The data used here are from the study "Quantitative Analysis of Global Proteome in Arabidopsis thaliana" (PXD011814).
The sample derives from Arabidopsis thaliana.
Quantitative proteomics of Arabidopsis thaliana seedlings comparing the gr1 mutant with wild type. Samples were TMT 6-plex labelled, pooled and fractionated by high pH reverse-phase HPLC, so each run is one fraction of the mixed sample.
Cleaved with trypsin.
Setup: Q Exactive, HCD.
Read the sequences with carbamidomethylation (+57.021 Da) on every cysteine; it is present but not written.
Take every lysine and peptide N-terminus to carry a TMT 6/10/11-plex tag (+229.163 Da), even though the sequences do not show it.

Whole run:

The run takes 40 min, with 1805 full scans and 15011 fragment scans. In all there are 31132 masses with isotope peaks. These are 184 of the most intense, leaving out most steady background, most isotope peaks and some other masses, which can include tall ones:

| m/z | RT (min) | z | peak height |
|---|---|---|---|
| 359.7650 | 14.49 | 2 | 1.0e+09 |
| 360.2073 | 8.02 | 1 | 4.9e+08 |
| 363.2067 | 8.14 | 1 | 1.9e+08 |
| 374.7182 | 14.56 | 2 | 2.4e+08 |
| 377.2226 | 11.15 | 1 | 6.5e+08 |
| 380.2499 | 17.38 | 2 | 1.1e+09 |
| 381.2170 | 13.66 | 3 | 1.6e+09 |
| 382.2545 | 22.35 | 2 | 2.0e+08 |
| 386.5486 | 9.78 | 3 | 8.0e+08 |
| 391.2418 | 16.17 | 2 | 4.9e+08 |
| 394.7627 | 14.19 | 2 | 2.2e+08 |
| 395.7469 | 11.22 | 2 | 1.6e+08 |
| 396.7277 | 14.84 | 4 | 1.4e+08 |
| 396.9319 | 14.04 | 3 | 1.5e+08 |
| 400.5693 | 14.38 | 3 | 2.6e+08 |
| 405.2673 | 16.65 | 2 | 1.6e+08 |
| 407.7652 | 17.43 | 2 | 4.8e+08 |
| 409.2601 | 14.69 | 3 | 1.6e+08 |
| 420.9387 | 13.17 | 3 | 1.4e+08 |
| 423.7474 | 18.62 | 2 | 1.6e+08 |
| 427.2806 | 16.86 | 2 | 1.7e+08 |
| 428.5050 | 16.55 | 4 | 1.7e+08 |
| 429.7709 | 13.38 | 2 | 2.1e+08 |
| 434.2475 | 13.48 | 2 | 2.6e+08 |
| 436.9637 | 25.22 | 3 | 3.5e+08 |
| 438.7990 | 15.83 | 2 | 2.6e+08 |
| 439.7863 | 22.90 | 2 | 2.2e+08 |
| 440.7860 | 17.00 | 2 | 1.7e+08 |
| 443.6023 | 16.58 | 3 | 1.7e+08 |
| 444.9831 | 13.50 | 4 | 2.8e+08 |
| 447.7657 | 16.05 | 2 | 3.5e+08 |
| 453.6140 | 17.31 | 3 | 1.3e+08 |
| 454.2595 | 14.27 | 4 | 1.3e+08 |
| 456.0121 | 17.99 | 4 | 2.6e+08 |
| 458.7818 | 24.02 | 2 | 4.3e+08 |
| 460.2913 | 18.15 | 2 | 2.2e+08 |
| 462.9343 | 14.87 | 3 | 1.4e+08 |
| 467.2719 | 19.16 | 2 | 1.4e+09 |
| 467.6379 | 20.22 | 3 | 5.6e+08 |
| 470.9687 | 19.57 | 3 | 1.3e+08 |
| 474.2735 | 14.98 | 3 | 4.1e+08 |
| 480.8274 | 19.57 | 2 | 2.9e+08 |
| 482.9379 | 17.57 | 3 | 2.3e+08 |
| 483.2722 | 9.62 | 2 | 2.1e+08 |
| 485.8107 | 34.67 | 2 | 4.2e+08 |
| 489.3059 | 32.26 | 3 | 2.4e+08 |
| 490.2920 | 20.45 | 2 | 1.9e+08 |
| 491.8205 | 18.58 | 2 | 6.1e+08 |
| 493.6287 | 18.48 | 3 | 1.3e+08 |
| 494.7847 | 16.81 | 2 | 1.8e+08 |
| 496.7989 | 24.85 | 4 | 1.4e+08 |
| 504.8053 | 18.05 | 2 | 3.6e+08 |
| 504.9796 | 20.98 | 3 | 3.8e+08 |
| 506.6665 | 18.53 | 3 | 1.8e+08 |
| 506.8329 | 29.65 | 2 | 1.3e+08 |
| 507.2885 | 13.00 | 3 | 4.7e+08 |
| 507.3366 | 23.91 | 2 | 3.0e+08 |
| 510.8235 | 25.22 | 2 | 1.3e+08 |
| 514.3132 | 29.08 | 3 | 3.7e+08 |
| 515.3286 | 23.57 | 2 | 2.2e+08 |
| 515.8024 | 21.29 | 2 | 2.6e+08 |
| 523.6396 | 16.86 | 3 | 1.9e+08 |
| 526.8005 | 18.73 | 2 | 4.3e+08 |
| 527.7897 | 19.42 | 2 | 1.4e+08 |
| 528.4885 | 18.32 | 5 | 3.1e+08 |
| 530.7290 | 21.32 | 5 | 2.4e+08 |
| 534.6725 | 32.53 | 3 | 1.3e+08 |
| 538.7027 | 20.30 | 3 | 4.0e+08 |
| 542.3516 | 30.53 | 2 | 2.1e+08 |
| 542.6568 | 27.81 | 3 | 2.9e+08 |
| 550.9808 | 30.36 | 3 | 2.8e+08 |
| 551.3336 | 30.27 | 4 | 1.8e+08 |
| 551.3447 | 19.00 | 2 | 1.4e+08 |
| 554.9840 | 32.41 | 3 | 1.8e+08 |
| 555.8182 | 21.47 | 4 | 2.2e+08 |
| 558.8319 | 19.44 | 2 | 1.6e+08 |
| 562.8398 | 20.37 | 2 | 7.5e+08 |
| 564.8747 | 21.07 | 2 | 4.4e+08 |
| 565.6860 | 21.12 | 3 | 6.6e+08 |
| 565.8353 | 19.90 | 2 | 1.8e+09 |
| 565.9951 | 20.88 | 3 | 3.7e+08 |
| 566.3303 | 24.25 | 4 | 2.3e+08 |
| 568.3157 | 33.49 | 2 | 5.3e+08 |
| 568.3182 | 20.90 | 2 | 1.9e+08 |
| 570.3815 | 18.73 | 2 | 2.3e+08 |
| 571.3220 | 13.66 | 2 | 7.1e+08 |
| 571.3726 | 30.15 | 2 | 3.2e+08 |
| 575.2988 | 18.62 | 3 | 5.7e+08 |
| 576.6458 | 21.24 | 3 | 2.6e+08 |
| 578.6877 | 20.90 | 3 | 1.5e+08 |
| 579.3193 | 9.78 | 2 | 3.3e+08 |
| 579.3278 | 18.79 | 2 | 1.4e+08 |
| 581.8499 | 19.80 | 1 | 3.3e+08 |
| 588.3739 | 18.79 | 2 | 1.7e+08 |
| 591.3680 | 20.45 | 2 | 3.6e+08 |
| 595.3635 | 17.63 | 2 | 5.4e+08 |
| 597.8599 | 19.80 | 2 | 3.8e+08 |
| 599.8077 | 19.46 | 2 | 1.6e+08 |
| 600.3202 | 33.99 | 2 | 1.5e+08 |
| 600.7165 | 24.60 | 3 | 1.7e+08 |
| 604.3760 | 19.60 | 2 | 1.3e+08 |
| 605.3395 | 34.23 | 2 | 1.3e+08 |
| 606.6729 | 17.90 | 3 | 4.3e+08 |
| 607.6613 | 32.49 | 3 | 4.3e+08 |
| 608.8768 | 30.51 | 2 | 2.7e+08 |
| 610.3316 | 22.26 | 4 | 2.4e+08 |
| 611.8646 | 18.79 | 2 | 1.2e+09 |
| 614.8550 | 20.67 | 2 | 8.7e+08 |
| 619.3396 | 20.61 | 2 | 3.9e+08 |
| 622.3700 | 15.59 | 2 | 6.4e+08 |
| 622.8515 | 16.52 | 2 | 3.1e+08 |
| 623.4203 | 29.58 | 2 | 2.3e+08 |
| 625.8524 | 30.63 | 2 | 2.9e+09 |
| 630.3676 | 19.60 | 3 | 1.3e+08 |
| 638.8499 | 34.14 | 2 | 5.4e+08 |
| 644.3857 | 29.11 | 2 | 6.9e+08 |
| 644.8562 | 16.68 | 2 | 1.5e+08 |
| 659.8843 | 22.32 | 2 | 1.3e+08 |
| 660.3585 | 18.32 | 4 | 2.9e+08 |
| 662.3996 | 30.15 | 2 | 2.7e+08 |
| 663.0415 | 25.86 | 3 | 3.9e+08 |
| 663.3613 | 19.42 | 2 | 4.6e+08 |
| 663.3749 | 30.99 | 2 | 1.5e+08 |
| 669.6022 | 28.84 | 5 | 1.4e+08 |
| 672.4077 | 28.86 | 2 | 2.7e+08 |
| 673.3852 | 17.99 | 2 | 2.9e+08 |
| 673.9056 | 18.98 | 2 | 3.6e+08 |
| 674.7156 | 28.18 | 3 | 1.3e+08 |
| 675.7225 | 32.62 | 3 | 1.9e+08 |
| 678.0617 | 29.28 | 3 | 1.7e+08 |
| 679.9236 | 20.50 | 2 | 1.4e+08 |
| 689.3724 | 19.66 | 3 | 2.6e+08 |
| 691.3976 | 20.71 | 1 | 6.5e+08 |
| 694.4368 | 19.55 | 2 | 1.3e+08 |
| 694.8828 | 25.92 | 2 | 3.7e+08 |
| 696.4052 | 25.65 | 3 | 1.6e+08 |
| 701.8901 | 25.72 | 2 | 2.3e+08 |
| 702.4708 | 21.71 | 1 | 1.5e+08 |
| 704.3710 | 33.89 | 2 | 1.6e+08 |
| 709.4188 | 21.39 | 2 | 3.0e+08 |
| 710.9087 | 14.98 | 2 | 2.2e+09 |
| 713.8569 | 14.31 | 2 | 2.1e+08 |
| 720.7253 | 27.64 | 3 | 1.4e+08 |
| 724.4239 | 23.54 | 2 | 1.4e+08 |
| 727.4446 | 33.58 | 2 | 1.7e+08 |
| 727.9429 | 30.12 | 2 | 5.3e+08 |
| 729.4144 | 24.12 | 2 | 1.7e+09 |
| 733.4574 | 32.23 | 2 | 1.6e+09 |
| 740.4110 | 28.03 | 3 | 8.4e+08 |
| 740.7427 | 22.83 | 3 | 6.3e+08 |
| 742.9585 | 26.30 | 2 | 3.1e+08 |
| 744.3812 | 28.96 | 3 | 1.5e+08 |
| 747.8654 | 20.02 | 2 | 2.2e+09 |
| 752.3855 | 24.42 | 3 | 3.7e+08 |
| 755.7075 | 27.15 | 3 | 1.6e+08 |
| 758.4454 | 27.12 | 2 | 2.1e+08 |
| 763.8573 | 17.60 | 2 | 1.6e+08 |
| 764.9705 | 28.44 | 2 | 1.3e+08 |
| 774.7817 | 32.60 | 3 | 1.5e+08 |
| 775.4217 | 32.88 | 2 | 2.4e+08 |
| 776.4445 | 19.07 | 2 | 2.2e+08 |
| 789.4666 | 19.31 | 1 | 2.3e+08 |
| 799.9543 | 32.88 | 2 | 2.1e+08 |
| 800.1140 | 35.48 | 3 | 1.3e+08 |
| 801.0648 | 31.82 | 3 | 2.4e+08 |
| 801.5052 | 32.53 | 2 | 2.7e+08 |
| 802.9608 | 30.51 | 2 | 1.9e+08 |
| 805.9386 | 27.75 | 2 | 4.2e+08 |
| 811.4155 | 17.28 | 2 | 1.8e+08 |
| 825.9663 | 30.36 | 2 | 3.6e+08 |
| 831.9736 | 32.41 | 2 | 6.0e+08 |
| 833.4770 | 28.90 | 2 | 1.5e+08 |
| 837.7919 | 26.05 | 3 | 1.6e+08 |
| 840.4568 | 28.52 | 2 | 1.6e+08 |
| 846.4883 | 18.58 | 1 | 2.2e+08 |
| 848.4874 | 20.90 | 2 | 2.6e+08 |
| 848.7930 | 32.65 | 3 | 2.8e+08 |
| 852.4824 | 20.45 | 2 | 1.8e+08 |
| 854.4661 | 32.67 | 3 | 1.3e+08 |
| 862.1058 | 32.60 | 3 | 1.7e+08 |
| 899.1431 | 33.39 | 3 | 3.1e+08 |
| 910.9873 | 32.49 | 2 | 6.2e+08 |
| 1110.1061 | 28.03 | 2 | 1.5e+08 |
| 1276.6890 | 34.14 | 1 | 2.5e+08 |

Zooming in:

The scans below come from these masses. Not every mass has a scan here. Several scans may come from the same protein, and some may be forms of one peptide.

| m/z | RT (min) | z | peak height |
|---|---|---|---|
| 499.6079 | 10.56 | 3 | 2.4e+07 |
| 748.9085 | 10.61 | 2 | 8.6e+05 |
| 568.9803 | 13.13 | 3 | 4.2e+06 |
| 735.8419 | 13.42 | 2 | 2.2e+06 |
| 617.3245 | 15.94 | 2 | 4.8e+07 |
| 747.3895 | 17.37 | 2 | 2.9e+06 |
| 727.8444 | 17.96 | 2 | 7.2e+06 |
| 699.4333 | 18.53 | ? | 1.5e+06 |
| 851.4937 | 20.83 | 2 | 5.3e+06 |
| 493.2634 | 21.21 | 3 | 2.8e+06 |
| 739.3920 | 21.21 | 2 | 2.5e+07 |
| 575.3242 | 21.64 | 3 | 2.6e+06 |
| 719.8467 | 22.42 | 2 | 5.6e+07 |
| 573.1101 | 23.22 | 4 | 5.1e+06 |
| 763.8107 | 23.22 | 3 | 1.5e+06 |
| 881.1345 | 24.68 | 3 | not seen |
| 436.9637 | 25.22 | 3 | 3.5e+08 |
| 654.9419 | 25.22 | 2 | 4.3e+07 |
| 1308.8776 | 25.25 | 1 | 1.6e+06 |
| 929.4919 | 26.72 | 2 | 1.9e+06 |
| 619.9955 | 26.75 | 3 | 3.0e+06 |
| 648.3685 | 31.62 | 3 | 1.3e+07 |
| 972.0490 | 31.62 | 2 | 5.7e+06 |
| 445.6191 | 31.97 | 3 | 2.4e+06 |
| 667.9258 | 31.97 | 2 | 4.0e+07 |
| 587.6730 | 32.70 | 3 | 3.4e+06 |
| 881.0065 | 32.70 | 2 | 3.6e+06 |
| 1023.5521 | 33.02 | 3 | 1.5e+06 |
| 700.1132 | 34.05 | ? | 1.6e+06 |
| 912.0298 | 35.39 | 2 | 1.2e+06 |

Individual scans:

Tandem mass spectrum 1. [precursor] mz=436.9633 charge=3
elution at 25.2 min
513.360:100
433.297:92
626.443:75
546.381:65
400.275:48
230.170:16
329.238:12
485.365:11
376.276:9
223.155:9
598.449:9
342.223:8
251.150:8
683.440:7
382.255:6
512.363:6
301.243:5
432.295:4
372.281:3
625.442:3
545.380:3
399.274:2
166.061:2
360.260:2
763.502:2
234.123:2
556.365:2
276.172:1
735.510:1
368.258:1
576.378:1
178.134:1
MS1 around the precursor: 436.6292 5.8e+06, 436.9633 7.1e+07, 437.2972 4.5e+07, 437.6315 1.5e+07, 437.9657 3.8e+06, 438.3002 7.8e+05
Interpretation: VALLHLGK [0.99]
Annotation:
internal-LH-CO: 223.16
whole tag: 230.17
internal-LH: 251.15
a1: 301.24
b1: 329.24
y4++: 342.22
a2: 372.28
y1: 376.28
b5++: 382.26
b2: 400.28
y2: 433.30
a3: 485.37
b3: 513.36
y3: 546.38
a4: 598.45
b4: 626.44
y4: 683.44
a5: 735.51
b5: 763.50

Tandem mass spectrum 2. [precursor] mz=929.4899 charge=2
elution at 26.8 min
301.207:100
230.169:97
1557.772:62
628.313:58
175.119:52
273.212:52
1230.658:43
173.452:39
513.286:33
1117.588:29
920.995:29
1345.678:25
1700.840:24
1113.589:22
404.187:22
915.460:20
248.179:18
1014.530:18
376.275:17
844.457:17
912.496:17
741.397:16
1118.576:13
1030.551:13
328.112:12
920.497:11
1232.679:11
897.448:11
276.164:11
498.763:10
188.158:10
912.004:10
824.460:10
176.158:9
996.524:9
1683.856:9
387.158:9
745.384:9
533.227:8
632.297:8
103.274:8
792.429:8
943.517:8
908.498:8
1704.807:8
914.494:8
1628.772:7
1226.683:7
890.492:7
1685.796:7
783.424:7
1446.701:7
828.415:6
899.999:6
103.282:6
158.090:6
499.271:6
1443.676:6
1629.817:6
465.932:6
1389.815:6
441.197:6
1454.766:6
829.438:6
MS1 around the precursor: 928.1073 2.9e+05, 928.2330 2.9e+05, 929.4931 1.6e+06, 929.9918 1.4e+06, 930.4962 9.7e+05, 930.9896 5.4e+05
Interpretation: APDDISSVVLVENDR [0.99]
Annotation:
y1-NH3: 158.09
y1: 175.12
whole tag: 230.17
a1: 273.21
b1: 301.21
internal-PDD: 328.11
y3-NH3: 387.16
y3: 404.19
internal-PDDI: 441.20
b3: 513.29
y4: 533.23
b4: 628.31
y5: 632.30
b5: 741.40
y6: 745.38
y7: 844.46
b7-H2O: 897.45
b7: 915.46
precursor-H2O++: 920.50
y8: 943.52
b8-H2O: 996.52
b8: 1014.53
y9: 1030.55
b9: 1113.59
y10: 1117.59
b10: 1226.68
y11: 1230.66
y12: 1345.68
y13-NH3: 1443.68
y14: 1557.77
b14: 1683.86

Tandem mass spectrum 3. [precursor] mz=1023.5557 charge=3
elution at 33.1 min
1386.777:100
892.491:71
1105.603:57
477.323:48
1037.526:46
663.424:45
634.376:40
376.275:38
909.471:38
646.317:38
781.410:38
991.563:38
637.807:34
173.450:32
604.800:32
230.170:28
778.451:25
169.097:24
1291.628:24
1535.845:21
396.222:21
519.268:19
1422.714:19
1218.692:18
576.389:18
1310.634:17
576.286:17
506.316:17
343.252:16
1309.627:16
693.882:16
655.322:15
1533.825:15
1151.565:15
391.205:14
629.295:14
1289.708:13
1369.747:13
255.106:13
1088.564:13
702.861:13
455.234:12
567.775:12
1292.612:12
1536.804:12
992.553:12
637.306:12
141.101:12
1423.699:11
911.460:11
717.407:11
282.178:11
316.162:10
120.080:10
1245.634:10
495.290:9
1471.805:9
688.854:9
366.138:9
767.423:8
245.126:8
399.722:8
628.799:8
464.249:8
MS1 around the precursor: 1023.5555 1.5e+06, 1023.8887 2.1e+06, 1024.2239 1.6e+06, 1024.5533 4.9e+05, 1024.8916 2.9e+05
Interpretation: LYQM(ox)QQNGTLLFPAINVNDSVTK [0.99]
Annotation:
immonium F: 120.08
internal-PA-CO: 141.10
internal-PA: 169.10
whole tag: 230.17
internal-FP: 245.13
internal-PAI: 282.18
internal-FPA: 316.16
b1: 343.25
y1: 376.28
internal-PAIN: 396.22
y2: 477.32
internal-PAINV: 495.29
b2: 506.32
y3: 576.39
b3: 634.38
y4: 663.42
y11++: 693.88
b4-CH4SO: 717.41
y12++: 767.42
y5: 778.45
b4: 781.41
y6: 892.49
b5: 909.47
y7: 991.56
b6: 1037.53
y8-NH3: 1088.56
y8: 1105.60
b7: 1151.57
y9: 1218.69
b9-CH4SO: 1245.63
y10: 1289.71
b9-H2O: 1291.63
b9-NH3: 1292.61
b9: 1309.63
b9 13C: 1310.63
y11-NH3: 1369.75
y11: 1386.78
b10: 1422.71
b11-CH4SO: 1471.81
y12: 1533.83

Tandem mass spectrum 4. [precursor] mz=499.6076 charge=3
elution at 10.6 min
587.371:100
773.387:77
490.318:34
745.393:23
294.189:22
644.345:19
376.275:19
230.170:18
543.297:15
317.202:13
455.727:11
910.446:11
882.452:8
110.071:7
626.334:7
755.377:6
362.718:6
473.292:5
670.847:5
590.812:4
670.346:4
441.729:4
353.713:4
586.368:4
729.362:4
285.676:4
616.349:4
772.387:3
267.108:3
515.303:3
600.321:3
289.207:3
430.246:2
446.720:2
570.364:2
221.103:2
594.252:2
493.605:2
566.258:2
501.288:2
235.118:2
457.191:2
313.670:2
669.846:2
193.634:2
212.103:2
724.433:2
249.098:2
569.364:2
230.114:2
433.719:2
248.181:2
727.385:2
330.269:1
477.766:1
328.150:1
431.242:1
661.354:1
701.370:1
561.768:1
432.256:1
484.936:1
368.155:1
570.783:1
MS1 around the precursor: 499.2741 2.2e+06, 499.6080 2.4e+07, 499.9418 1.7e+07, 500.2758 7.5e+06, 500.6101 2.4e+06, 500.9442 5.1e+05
Interpretation: SPETEHPNK [0.99]
Annotation:
immonium H: 110.07
internal-PN: 212.10
whole tag: 230.17
internal-HP: 235.12
internal-EH-H2O: 249.10
internal-EH: 267.11
y3-NH3++: 285.68
a1: 289.21
y3++: 294.19
b1: 317.20
internal-PET: 328.15
y4++: 362.72
internal-TEH: 368.16
y1: 376.28
b6-H2O++: 446.72
b6++: 455.73
internal-PETE: 457.19
y2-NH3: 473.29
y6++: 477.77
y2: 490.32
precursor-H2O+++: 493.61
a3: 515.30
b3: 543.30
y3-H2O: 569.36
y3: 587.37
y8++: 590.81
internal-PETEH: 594.25
a4: 616.35
b4-H2O: 626.33
b4: 644.35
y4: 724.43
a5: 745.39
b5-H2O: 755.38
b5: 773.39
a6: 882.45
b6: 910.45

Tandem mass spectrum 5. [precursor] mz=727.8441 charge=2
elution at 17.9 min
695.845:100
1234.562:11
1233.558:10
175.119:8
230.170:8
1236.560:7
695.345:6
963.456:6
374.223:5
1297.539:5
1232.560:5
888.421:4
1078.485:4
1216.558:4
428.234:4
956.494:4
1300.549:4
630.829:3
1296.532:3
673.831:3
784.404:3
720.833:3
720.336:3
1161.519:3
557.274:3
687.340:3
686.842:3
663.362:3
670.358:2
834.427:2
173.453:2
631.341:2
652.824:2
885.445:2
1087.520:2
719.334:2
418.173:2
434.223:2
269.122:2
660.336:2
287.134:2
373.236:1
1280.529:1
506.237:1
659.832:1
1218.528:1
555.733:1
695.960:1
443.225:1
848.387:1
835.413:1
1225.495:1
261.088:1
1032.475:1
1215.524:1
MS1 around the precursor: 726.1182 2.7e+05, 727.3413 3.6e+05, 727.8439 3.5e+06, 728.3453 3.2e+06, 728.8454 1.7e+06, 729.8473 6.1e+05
Interpretation: M(ox)DEINTAMER [0.90]
Annotation:
y1: 175.12
whole tag: 230.17
y2-NH3: 287.13
y3-NH3: 418.17
b2-CH4SO: 428.23
y4: 506.24
b3-CH4SO: 557.27
b4-CH4SO: 670.36
precursor-CH4SO++: 695.85
precursor-NH3++: 719.33
b5-CH4SO: 784.40
y7: 834.43
b5: 848.39
b6-CH4SO: 885.45
b7-CH4SO: 956.49
y8: 963.46
y9: 1078.49

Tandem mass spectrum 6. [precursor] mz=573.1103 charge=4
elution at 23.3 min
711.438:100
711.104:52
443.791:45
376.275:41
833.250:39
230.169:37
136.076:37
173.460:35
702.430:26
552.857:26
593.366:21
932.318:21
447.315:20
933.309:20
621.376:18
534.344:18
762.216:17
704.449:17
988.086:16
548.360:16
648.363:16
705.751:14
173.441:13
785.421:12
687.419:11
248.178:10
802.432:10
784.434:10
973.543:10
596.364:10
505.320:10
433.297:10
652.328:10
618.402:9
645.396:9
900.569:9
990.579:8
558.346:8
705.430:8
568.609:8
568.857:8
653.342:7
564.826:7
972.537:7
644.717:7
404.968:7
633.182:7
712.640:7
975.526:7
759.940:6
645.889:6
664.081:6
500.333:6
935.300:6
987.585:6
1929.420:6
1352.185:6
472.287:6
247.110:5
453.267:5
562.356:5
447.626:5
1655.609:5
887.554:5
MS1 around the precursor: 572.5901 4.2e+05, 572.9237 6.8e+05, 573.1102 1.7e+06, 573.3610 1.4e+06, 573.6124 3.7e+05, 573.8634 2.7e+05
Interpretation: AKLDLADKELEK [0.99]
Annotation:
whole tag: 230.17
y1: 376.28
b4++: 443.79
b5++: 500.33
y2: 505.32
y5++: 552.86
precursor-H2O++++: 568.61
precursor-NH3++++: 568.86
b7++: 593.37
y3: 618.40
y7++: 645.89
y8++: 702.43
y9++: 759.94

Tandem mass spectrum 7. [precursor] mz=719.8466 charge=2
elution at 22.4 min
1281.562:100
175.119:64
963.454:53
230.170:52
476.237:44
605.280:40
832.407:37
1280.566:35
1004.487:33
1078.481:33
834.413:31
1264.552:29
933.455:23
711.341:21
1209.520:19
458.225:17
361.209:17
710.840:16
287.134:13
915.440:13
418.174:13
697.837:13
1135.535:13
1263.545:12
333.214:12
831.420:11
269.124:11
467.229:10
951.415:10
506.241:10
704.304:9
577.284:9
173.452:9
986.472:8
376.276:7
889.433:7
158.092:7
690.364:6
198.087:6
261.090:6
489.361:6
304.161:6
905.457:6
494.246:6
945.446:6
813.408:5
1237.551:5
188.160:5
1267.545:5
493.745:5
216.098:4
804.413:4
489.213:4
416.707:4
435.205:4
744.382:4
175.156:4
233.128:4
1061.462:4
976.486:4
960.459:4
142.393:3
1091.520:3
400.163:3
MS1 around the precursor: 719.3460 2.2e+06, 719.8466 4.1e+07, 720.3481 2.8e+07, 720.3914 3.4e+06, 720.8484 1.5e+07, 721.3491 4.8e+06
Against scan 5, the neutral mass is about 16.00 Da lighter. Recurring here: scan 5's y1, y4, y7, y8 and y9. Moved by the same mass: that scan's b5 to 832.41.
Interpretation: MDEINTAMER [0.99]
Annotation:
y1-NH3: 158.09
y1: 175.12
internal-NT-H2O: 198.09
internal-NT: 216.10
whole tag: 230.17
internal-ME: 261.09
y2-NH3: 287.13
y2: 304.16
a1: 333.21
b1: 361.21
y3-NH3: 418.17
y3: 435.21
b2-H2O: 458.23
b2: 476.24
y4-NH3: 489.21
y4: 506.24
a3: 577.28
b3: 605.28
y6-NH3: 704.30
precursor-H2O++: 710.84
precursor-H2O++ 13C: 711.34
a5: 804.41
b5: 832.41
y7: 834.41
a6: 905.46
b6-H2O: 915.44
b6: 933.46
y8-H2O: 945.45
y8: 963.45
b7-H2O: 986.47
b7: 1004.49
y9-NH3: 1061.46
y9: 1078.48
b8: 1135.54

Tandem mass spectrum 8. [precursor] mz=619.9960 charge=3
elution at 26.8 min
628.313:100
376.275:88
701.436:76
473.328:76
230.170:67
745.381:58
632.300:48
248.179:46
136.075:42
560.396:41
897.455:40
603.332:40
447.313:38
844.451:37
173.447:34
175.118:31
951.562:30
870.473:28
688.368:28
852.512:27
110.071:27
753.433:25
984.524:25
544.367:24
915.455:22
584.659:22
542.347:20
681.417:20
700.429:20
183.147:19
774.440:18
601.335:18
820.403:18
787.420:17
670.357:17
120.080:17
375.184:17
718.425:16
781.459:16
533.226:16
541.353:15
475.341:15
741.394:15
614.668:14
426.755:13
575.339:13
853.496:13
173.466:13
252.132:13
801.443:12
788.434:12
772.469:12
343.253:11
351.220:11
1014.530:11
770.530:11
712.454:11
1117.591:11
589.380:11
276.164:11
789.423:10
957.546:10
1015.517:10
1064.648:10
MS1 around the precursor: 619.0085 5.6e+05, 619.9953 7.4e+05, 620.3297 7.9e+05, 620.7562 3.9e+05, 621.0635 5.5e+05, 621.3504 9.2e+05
Same neutral mass as scan 2, in a different charge state and at about the same time. Recurring here: that scan's b7, b8, y1, y4, y5, y6, y7 and y10.
Interpretation: APDDISSVVLVENDR [0.99]
Annotation:
y1: 175.12
whole tag: 230.17
y4: 533.23
b4: 628.31
y5: 632.30
b5: 741.39
y6: 745.38
y7: 844.45
b7-H2O: 897.46
b7: 915.46
b8: 1014.53
y10: 1117.59

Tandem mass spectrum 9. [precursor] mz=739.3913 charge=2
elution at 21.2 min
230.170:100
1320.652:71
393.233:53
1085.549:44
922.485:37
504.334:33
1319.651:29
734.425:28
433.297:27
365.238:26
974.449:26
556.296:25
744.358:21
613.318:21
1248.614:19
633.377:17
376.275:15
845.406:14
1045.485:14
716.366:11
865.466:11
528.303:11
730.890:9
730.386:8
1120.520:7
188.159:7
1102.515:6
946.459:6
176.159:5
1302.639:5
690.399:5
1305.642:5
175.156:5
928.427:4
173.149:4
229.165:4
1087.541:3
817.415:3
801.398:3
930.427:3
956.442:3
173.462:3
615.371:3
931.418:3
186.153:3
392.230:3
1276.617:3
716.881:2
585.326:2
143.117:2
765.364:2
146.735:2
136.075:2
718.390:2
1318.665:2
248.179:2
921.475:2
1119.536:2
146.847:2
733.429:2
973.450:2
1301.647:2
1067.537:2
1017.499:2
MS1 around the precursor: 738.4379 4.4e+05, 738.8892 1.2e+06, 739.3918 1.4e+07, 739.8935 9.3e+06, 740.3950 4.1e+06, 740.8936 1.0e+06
Interpretation: YYGMTEAGK [0.99]
Annotation:
immonium Y: 136.08
whole tag: 230.17
a1: 365.24
y1: 376.28
b1: 393.23
y2: 433.30
y3: 504.33
a2: 528.30
b2: 556.30
a3: 585.33
b3: 613.32
y4-H2O: 615.37
y4: 633.38
a4: 716.37
precursor-H2O++: 730.39
precursor-H2O++ 13C: 730.89
y5: 734.43
b4: 744.36
a5: 817.42
b5: 845.41
y6: 865.47
y7: 922.49
a6: 946.46
b6-H2O: 956.44
b6: 974.45
b7: 1045.49
y8-H2O: 1067.54
y8: 1085.55
b8: 1102.52

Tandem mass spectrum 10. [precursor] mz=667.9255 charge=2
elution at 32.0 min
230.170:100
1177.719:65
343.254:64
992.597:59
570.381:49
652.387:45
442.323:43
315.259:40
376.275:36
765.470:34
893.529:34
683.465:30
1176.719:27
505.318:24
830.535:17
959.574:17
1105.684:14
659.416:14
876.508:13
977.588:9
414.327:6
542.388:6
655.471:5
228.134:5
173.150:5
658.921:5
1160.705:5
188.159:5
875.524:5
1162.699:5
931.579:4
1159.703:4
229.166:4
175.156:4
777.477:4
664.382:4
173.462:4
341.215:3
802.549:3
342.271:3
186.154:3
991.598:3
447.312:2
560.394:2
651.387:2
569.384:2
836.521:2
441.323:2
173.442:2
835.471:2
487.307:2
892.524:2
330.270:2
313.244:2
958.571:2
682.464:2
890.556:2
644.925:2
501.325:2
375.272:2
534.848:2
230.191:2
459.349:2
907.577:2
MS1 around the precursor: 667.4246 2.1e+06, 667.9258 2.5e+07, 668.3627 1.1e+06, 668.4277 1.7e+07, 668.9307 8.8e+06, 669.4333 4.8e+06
Interpretation: IVQLFEK [0.50]; LVQLFEK [0.50]
The I/L forms fit the peaks equally well.
Annotation (first sequence):
internal-VQ: 228.13
whole tag: 230.17
a1: 315.26
internal-VQL: 341.22
b1: 343.25
y1: 376.28
a2: 414.33
b2: 442.32
y2-H2O: 487.31
y2: 505.32
a3: 542.39
b3: 570.38
y3: 652.39
a4: 655.47
precursor-H2O++: 658.92
precursor-NH3++: 659.42
b4: 683.47
y4: 765.47
b5: 830.54
y5-H2O: 875.52
y5-NH3: 876.51
y5: 893.53
a6: 931.58
b6: 959.57
y6: 992.60

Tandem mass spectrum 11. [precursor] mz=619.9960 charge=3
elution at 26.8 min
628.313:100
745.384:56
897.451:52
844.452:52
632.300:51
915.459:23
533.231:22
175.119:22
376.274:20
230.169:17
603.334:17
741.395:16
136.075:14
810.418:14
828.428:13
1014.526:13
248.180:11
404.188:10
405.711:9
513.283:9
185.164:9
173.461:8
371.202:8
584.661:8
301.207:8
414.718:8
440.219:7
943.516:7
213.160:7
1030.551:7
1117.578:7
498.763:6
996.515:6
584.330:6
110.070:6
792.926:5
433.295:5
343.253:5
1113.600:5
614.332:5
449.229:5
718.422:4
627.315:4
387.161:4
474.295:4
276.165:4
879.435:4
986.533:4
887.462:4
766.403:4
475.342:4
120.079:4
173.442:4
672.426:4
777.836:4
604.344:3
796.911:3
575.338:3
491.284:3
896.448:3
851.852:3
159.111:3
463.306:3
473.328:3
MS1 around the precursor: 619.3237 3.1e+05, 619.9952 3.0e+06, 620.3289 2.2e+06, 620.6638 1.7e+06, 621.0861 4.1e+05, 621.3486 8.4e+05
Same precursor as scan 8 and at about the same time. Shared peaks include that scan's b7, b8, y1, y4, y5, y6, y7 and y10.
Interpretation: APDDISSVVLVENDR [0.99]
Annotation:
y1: 175.12
internal-VL-CO: 185.16
internal-VL: 213.16
whole tag: 230.17
b1: 301.21
y3-NH3: 387.16
y3: 404.19
b3: 513.28
y4: 533.23
b4: 628.31
y5: 632.30
b5: 741.40
y6: 745.38
b6-H2O: 810.42
b6: 828.43
y7: 844.45
a7: 887.46
b7-H2O: 897.45
b7: 915.46
y8: 943.52
a8: 986.53
b8-H2O: 996.52
b8: 1014.53
y9: 1030.55
b9: 1113.60
y10: 1117.58

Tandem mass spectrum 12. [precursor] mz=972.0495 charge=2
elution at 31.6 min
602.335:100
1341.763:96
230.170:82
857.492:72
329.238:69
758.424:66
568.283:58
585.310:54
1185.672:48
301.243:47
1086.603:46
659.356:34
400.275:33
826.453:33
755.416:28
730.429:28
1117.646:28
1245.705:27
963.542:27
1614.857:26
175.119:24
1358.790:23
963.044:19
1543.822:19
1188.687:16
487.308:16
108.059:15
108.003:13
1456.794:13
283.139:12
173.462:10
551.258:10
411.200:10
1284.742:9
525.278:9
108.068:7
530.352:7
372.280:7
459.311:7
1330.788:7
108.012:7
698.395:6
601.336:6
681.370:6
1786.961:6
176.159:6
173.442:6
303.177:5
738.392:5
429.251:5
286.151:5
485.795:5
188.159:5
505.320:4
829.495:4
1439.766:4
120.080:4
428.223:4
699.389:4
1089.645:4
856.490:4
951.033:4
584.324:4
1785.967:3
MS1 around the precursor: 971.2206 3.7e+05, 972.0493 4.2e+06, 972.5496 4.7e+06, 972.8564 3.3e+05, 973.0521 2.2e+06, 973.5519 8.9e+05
Interpretation: VASDGVVLFAGLPGQQR [0.99]
Annotation:
immonium F: 120.08
y1: 175.12
whole tag: 230.17
internal-PGQ: 283.14
y2-NH3: 286.15
a1: 301.24
y2: 303.18
b1: 329.24
a2: 372.28
b2: 400.28
internal-PGQQ: 411.20
a3: 459.31
b3: 487.31
y5-NH3: 568.28
b4-H2O: 584.32
y5: 585.31
b4: 602.34
b5: 659.36
y6-NH3: 681.37
y6: 698.40
a6: 730.43
y7-NH3: 738.39
y7: 755.42
b6: 758.42
y8: 826.45
a7: 829.50
b7: 857.49
precursor-H2O++: 963.04
precursor-NH3++: 963.54
y10: 1086.60
a9: 1089.65
b9: 1117.65
y11: 1185.67
b10: 1188.69
b11: 1245.71
y12: 1284.74
a12: 1330.79
y13: 1341.76
b12: 1358.79
y14-NH3: 1439.77
y14: 1456.79
y15: 1543.82
y16: 1614.86

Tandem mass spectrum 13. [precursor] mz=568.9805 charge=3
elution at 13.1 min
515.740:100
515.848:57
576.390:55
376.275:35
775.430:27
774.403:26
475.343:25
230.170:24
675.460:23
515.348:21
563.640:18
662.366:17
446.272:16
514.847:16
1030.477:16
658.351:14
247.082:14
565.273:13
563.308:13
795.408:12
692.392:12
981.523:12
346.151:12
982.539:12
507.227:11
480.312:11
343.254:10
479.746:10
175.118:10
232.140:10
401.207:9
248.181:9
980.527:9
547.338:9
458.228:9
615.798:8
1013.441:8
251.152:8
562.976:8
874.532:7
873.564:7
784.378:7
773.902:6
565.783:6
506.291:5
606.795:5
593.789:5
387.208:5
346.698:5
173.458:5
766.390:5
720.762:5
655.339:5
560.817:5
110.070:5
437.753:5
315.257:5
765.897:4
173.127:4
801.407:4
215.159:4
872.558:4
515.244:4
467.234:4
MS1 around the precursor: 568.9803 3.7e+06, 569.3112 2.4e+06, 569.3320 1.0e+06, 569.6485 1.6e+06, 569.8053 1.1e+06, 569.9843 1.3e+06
Interpretation: RDNGENDVTVK [0.99]
Annotation:
whole tag: 230.17
b2++: 251.15
y1: 376.28
b5++: 401.21
b6++: 458.23
y2: 475.34
b7-NH3++: 507.23
b7++: 515.74
precursor-H2O+++: 562.98
precursor-NH3+++: 563.31
precursor-NH3+++ 13C: 563.64
b8++: 565.27
y3: 576.39
b9-H2O++: 606.80
b9++: 615.80
b4-NH3: 655.34
y4: 675.46
b5-NH3: 784.38
b5: 801.41
b7-NH3: 1013.44
b7: 1030.48
Likely interfering peptide: LHPDVTAR [z=2] - y1 175.12, y4 446.27, b2 480.31, y6 658.35, b4 692.39, y7 795.41

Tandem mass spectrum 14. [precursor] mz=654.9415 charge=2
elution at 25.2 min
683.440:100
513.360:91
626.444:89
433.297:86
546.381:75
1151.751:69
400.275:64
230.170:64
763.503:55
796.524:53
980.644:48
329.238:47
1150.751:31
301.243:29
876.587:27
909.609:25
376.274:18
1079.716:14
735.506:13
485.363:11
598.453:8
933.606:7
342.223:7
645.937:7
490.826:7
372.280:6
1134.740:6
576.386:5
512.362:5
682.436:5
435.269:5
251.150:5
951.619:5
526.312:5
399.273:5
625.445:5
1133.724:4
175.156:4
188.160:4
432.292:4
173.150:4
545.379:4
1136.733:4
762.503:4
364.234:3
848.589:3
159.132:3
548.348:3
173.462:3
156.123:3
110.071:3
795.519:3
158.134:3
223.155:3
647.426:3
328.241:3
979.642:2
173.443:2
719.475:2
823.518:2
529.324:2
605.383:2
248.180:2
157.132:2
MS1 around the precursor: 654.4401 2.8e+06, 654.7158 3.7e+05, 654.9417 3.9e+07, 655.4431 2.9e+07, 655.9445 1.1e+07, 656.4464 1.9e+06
The same neutral mass as scan 1, at another charge and at about the same time. Shared peaks include that scan's b3, b4, b5, y1, y2, y3, y4 and y4++.
Interpretation: VALLHLGK [0.99]
Annotation:
immonium H: 110.07
internal-LH-CO: 223.16
whole tag: 230.17
internal-LH: 251.15
a1: 301.24
b1: 329.24
y4++: 342.22
internal-LLH: 364.23
a2: 372.28
y1: 376.27
b2: 400.28
y2: 433.30
internal-ALLH: 435.27
a3: 485.36
y7++: 490.83
b3: 513.36
y3: 546.38
b4: 626.44
precursor-H2O++: 645.94
y4: 683.44
a5: 735.51
b5: 763.50
y5: 796.52
a6: 848.59
b6: 876.59
y6: 909.61
b7: 933.61
y7: 980.64

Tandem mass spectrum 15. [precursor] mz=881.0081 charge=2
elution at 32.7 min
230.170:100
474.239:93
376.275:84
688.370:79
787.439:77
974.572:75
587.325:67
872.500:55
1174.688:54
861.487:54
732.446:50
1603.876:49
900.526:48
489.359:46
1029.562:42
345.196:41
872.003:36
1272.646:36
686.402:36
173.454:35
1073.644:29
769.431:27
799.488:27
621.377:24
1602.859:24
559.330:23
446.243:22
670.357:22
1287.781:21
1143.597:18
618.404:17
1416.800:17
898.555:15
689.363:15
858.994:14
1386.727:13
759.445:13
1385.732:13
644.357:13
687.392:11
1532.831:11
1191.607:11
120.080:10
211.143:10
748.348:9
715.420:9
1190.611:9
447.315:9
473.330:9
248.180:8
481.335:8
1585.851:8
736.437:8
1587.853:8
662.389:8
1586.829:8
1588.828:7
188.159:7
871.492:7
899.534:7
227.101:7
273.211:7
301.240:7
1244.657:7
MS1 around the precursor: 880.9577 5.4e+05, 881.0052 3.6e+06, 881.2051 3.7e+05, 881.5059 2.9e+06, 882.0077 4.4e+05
Interpretation: DEITVLENELK [0.99]
Annotation:
whole tag: 230.17
b1: 345.20
y1: 376.28
a2: 446.24
b2: 474.24
y2: 489.36
a3: 559.33
b3: 587.33
y3: 618.40
b4-H2O: 670.36
b4: 688.37
y4-NH3: 715.42
y4: 732.45
a5: 759.45
b5-H2O: 769.43
b5: 787.44
y5: 861.49
precursor-H2O++: 872.00
precursor-NH3++: 872.50
b6: 900.53
y6: 974.57
b7: 1029.56
y7: 1073.64
b8: 1143.60
y8: 1174.69
a9: 1244.66
b9: 1272.65
y9: 1287.78
b10: 1385.73
b10 13C: 1386.73
y10: 1416.80

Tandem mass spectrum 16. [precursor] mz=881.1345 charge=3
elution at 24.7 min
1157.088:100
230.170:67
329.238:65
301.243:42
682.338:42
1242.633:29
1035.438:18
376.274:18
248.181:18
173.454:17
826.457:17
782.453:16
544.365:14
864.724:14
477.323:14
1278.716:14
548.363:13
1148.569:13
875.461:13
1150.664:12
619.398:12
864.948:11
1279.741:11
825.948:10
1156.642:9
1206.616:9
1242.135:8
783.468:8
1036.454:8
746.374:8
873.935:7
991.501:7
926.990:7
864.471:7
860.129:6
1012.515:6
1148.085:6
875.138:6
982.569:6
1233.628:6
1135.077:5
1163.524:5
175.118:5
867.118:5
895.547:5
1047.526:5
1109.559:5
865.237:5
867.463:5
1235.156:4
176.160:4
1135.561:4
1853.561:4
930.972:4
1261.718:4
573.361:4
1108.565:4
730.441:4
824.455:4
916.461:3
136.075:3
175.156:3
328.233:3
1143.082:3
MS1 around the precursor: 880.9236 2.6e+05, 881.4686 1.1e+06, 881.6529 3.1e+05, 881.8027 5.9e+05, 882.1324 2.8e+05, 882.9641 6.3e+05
Interpretation: VPFSESDRTDQPASLYAATK [0.99]
Annotation:
immonium Y: 136.08
whole tag: 230.17
a1: 301.24
b1: 329.24
y1: 376.27
y2: 477.32
y3: 548.36
b3: 573.36
y4: 619.40
b10++: 682.34
b11++: 746.37
y5: 782.45
y13++: 825.95
y13++ 13C: 826.46
b14++: 873.94
precursor-H2O+++: 875.14
precursor-NH3+++: 875.46
y6: 895.55
y15++: 926.99
y7: 982.57
b7: 991.50
b17++: 1047.53
y18++: 1108.57
y19-H2O++: 1148.09
y19-NH3++: 1148.57
y9: 1150.66
y19++: 1157.09
y10-NH3: 1261.72
y10: 1278.72

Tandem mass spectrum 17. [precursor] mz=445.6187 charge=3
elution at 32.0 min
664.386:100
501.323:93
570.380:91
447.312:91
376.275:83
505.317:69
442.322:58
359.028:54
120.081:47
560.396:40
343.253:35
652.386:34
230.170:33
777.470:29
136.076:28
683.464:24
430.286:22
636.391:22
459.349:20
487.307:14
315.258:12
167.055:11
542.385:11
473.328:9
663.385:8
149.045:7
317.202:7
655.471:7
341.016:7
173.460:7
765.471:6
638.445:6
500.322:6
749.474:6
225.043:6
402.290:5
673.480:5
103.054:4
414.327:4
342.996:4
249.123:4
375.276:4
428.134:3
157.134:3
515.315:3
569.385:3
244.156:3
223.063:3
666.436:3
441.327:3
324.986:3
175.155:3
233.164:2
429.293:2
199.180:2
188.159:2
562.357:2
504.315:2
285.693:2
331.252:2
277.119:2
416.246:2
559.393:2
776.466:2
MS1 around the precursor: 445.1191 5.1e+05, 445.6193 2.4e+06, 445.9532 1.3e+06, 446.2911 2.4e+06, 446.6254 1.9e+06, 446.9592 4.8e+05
Interpretation: IVQLFEK [0.50]; LVQLFEK [0.50]
The I/L forms fit the peaks equally well.
Annotation (first sequence):
immonium F: 120.08
whole tag: 230.17
y2-H2O++: 244.16
internal-FE-CO: 249.12
internal-FE: 277.12
a1: 315.26
b1: 343.25
y1: 376.28
a2: 414.33
b2: 442.32
y2-H2O: 487.31
y2: 505.32
a3: 542.39
b3: 570.38
y3: 652.39
a4: 655.47
b4-NH3: 666.44
b4: 683.46
y4: 765.47

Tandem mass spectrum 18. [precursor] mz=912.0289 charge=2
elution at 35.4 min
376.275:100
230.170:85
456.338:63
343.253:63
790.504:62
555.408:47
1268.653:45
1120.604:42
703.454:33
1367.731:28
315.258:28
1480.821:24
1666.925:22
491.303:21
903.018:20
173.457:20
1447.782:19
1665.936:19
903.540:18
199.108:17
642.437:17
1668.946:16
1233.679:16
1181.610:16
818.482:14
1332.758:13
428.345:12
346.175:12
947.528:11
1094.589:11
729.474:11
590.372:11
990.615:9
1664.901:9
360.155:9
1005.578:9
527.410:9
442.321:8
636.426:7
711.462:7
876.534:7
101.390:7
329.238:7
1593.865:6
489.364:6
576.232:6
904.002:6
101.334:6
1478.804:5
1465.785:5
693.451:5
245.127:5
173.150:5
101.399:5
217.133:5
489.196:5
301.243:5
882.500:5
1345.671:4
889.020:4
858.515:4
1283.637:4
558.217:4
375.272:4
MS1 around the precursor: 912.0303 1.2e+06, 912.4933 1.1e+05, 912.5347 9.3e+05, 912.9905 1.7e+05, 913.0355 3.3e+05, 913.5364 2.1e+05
Interpretation: LIVSSFEDLVDK [0.99]
Annotation:
whole tag: 230.17
a1: 315.26
b1: 343.25
y1: 376.28
a2: 428.35
b2: 456.34
y2: 491.30
a3: 527.41
b3: 555.41
y3: 590.37
b4: 642.44
y4: 703.45
b5-H2O: 711.46
b5: 729.47
y5: 818.48
b6-H2O: 858.52
b6: 876.53
precursor-H2O++: 903.02
y6: 947.53
b7: 1005.58
y7: 1094.59
b8: 1120.60
y8: 1181.61
b9: 1233.68
y9: 1268.65
b10: 1332.76
y10: 1367.73
b11: 1447.78
y11: 1480.82

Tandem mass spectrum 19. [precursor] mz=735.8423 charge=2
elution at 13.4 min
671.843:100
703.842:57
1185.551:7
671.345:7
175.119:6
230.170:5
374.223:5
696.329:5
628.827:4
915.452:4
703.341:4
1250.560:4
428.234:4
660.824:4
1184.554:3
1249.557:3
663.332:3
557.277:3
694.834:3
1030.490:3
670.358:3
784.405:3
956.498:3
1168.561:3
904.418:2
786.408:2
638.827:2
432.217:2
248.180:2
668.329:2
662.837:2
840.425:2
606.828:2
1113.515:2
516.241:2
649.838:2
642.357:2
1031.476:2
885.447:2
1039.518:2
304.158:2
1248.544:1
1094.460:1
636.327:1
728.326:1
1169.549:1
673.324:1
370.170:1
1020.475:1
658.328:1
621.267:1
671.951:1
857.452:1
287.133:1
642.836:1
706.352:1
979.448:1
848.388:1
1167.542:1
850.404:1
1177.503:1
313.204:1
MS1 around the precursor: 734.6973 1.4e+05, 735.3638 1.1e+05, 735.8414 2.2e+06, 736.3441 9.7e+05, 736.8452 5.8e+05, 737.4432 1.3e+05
Compared with scan 5, this peptide measures about 16.00 Da heavier. Recurring here: scan 5's b5 and y1. Moved by the same mass: scan 5's y7 to 850.40, y8 to 979.45, y9 to 1094.46.
Interpretation: M(ox)DEINTAM(ox)ER [0.90]
Annotation:
y1: 175.12
whole tag: 230.17
y2-NH3: 287.13
y2: 304.16
b3: 621.27
b4-CH4SO: 670.36
b5: 848.39
y7: 850.40
b6-CH4SO: 885.45
y8: 979.45
b7: 1020.48
y9: 1094.46
b8: 1167.54

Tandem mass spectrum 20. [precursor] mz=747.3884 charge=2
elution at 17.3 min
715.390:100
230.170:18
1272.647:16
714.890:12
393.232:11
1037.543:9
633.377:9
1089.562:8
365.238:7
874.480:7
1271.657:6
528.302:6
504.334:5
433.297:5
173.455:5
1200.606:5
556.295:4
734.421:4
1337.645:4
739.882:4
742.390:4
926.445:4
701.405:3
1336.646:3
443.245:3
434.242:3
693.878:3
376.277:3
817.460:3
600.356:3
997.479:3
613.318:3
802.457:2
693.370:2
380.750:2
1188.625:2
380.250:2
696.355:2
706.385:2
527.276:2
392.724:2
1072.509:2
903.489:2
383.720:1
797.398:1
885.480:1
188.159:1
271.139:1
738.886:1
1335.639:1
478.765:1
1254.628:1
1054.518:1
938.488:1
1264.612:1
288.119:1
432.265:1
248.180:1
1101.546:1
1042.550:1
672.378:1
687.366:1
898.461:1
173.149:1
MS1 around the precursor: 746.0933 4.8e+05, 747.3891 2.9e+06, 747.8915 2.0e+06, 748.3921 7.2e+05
Relative to scan 9, this peptide measures about 15.99 Da heavier. The peaks in common include that scan's b1, b2, b3, y1, y2, y3, y4 and y5. Shifted by that mass: that scan's y7 to 938.49, y8 to 1101.55.
Interpretation: YYGM(ox)TEAGK [0.99]
Annotation:
whole tag: 230.17
a1: 365.24
y1: 376.28
b1: 393.23
y2: 433.30
y3: 504.33
a2: 528.30
b2: 556.30
b3: 613.32
y4: 633.38
b4-CH4SO: 696.36
precursor-CH4SO++: 715.39
y5: 734.42
precursor-NH3++: 738.89
b5-CH4SO: 797.40
y6-CH4SO: 817.46
y7-CH4SO: 874.48
b6-CH4SO: 926.45
y7: 938.49
b7-CH4SO: 997.48
y8-CH4SO: 1037.54
y8: 1101.55

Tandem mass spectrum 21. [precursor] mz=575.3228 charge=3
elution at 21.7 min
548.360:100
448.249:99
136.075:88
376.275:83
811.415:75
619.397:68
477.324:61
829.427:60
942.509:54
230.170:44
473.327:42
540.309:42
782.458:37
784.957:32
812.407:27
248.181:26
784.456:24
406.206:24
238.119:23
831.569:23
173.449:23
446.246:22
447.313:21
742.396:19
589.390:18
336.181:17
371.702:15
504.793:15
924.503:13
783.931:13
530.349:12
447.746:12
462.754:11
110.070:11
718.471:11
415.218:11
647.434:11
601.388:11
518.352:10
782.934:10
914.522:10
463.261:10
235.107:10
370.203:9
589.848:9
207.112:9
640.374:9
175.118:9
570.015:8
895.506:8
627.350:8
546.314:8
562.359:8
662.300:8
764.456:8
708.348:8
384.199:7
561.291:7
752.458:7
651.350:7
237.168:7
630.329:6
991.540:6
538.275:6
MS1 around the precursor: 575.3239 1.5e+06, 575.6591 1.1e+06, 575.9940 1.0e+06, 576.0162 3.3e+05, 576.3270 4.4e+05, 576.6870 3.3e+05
Against scan 16, the neutral mass is about 917.44 Da lighter. Shared peaks include that scan's y1, y2, y3, y4 and y5.
Interpretation: TDQPASLYAATK [0.99]
Annotation:
immonium Y: 136.08
internal-YA-CO: 207.11
whole tag: 230.17
internal-YA: 235.11
y1: 376.28
b2: 446.25
y2: 477.32
y3-H2O: 530.35
a3: 546.31
y3: 548.36
y4-H2O: 601.39
y4: 619.40
b5: 742.40
y5-H2O: 764.46
y5: 782.46
b6-H2O: 811.42
b6-NH3: 812.41
b6: 829.43
b7-H2O: 924.50
b7: 942.51

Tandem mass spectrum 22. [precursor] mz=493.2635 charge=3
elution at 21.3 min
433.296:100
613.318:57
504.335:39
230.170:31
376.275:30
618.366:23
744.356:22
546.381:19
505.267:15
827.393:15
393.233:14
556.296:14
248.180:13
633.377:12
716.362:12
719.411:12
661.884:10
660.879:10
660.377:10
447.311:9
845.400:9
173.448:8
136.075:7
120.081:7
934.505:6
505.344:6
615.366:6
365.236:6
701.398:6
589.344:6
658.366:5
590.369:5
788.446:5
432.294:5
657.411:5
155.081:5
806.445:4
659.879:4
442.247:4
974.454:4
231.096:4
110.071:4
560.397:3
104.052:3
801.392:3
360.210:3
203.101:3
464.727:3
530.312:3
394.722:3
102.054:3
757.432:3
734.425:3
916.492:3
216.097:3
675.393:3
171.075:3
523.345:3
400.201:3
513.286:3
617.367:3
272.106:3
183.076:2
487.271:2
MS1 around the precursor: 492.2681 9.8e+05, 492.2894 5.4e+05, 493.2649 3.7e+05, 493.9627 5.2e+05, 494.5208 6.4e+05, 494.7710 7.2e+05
The same neutral mass as scan 9, at another charge and at about the same time. The peaks in common include scan 9's b4, b5, b6, y1, y2, y3, y4 and y5.
Interpretation: YYGMTEAGK [0.99]
Annotation:
immonium E: 102.05
immonium M: 104.05
immonium Y: 136.08
internal-TE-CO: 203.10
whole tag: 230.17
internal-TE: 231.10
a1: 365.24
y1: 376.28
b1: 393.23
y2: 433.30
y3: 504.34
b2: 556.30
b3: 613.32
y4-H2O: 615.37
y4: 633.38
a4: 716.36
y5: 734.43
b4: 744.36
b5-H2O: 827.39
b5: 845.40
b6: 974.45

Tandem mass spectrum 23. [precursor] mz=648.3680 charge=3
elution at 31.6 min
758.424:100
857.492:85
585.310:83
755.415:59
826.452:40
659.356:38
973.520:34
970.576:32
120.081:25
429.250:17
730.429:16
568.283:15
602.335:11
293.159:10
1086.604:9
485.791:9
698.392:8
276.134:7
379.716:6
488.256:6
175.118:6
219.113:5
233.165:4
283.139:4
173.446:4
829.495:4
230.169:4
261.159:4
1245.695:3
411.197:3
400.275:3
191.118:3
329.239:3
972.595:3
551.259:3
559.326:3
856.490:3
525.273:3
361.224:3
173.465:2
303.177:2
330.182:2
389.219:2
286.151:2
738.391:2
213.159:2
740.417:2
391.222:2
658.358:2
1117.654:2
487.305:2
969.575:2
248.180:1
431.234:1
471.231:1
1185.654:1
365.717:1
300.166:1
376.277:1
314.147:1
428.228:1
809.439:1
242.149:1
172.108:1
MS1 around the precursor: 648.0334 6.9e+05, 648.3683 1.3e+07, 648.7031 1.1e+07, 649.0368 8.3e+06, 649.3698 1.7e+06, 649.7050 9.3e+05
Same neutral mass as scan 12, in a different charge state and at about the same time. Recurring here: scan 12's b11, y1, y2, y5, y6, y7, y8 and y10.
Interpretation: VASDGVVLFAGLPGQQR [0.99]
Annotation:
immonium F: 120.08
y1: 175.12
internal-FA-CO: 191.12
internal-VL: 213.16
internal-FA: 219.11
whole tag: 230.17
internal-LF-CO: 233.17
internal-AGL: 242.15
internal-LF: 261.16
internal-FAG: 276.13
internal-PGQ: 283.14
y2-NH3: 286.15
y5++: 293.16
y2: 303.18
internal-GQQ: 314.15
b1: 329.24
internal-LFAG: 389.22
b2: 400.28
internal-PGQQ: 411.20
y3: 431.23
y4-NH3: 471.23
b3: 487.31
y4: 488.26
y5-NH3: 568.28
y5: 585.31
b4: 602.34
b5: 659.36
y6: 698.39
a6: 730.43
y7-NH3: 738.39
b6-H2O: 740.42
y7: 755.42
b6: 758.42
y8: 826.45
a7: 829.50
b7: 857.49
b8: 970.58
y9: 973.52
y10: 1086.60
b9: 1117.65
b11: 1245.70

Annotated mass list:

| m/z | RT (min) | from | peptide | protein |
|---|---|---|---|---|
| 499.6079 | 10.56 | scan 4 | SPETEHPNK | CAD9 |
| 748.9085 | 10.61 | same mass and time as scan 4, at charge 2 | SPETEHPNK | CAD9 |
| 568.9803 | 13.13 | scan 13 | RDNGENDVTVK | CAD9 |
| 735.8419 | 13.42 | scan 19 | M(ox)DEINTAM(ox)ER | CAD9 |
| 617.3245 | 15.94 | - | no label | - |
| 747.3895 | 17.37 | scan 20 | YYGM(ox)TEAGK | CAD9 |
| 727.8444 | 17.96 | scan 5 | M(ox)DEINTAMER | CAD9 |
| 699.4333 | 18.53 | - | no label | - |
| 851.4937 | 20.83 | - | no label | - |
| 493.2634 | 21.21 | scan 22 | YYGMTEAGK | CAD9 |
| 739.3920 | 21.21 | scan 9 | YYGMTEAGK | CAD9 |
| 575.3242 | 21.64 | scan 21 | TDQPASLYAATK | GAE1 (or a close relative) |
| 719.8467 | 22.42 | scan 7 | MDEINTAMER | CAD9 |
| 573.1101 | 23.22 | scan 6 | AKLDLADKELEK | PPI1 |
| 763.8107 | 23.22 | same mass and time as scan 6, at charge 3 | AKLDLADKELEK | PPI1 |
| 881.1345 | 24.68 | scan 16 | VPFSESDRTDQPASLYAATK | GAE1 |
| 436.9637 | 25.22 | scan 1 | VALLHLGK | SAHH1 |
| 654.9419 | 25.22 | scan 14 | VALLHLGK | SAHH1 |
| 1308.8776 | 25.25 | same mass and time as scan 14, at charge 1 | VALLHLGK | SAHH1 |
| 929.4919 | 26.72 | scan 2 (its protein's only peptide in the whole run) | APDDISSVVLVENDR | At1g52590 (rests on one peptide) |
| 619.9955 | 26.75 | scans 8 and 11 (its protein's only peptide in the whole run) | APDDISSVVLVENDR | At1g52590 (rests on one peptide) |
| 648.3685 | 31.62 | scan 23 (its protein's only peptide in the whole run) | VASDGVVLFAGLPGQQR | CGR2 (rests on one peptide) |
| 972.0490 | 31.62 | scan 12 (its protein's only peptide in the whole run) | VASDGVVLFAGLPGQQR | CGR2 (rests on one peptide) |
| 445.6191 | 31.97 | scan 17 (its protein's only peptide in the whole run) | IVQLFEK (I or L uncertain) | DEGP8 (rests on one peptide) |
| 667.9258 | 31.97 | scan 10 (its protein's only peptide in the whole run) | IVQLFEK (I or L uncertain) | DEGP8 (rests on one peptide) |
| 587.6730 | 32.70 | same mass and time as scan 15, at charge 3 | DEITVLENELK | PPI1 |
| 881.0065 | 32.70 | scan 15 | DEITVLENELK | PPI1 |
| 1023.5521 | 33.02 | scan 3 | LYQM(ox)QQNGTLLFPAINVNDSVTK | SAHH1 |
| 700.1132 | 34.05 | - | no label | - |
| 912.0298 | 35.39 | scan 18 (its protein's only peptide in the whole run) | LIVSSFEDLVDK | PDS5C (rests on one peptide) |

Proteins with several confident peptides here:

- Scans 1, 3 and 14: 2 peptides of Adenosylhomocysteinase 1 (SAHH1, O23255). These scans cover residues 213-235 and 447-454 of its 485 residues.
- Scans 4, 5, 7, 9, 13, 19, 20 and 22: 4 peptides of Probable cinnamyl alcohol dehydrogenase 9 (CAD9, P42734). These scans cover residues 4-12, 33-43, 177-185 and 330-339 of its 360 residues.
- Scans 6 and 15: 2 peptides of Proton pump-interactor 1 (PPI1, O23144). These scans cover residues 94-105 and 277-287 of its 612 residues.
- Scans 16 and 21: 2 peptides of UDP-glucuronate 4-epimerase 1 (GAE1, Q9M0B6). These scans cover residues 224-243 of its 429 residues. 1 of the peptides could also come from a close relative.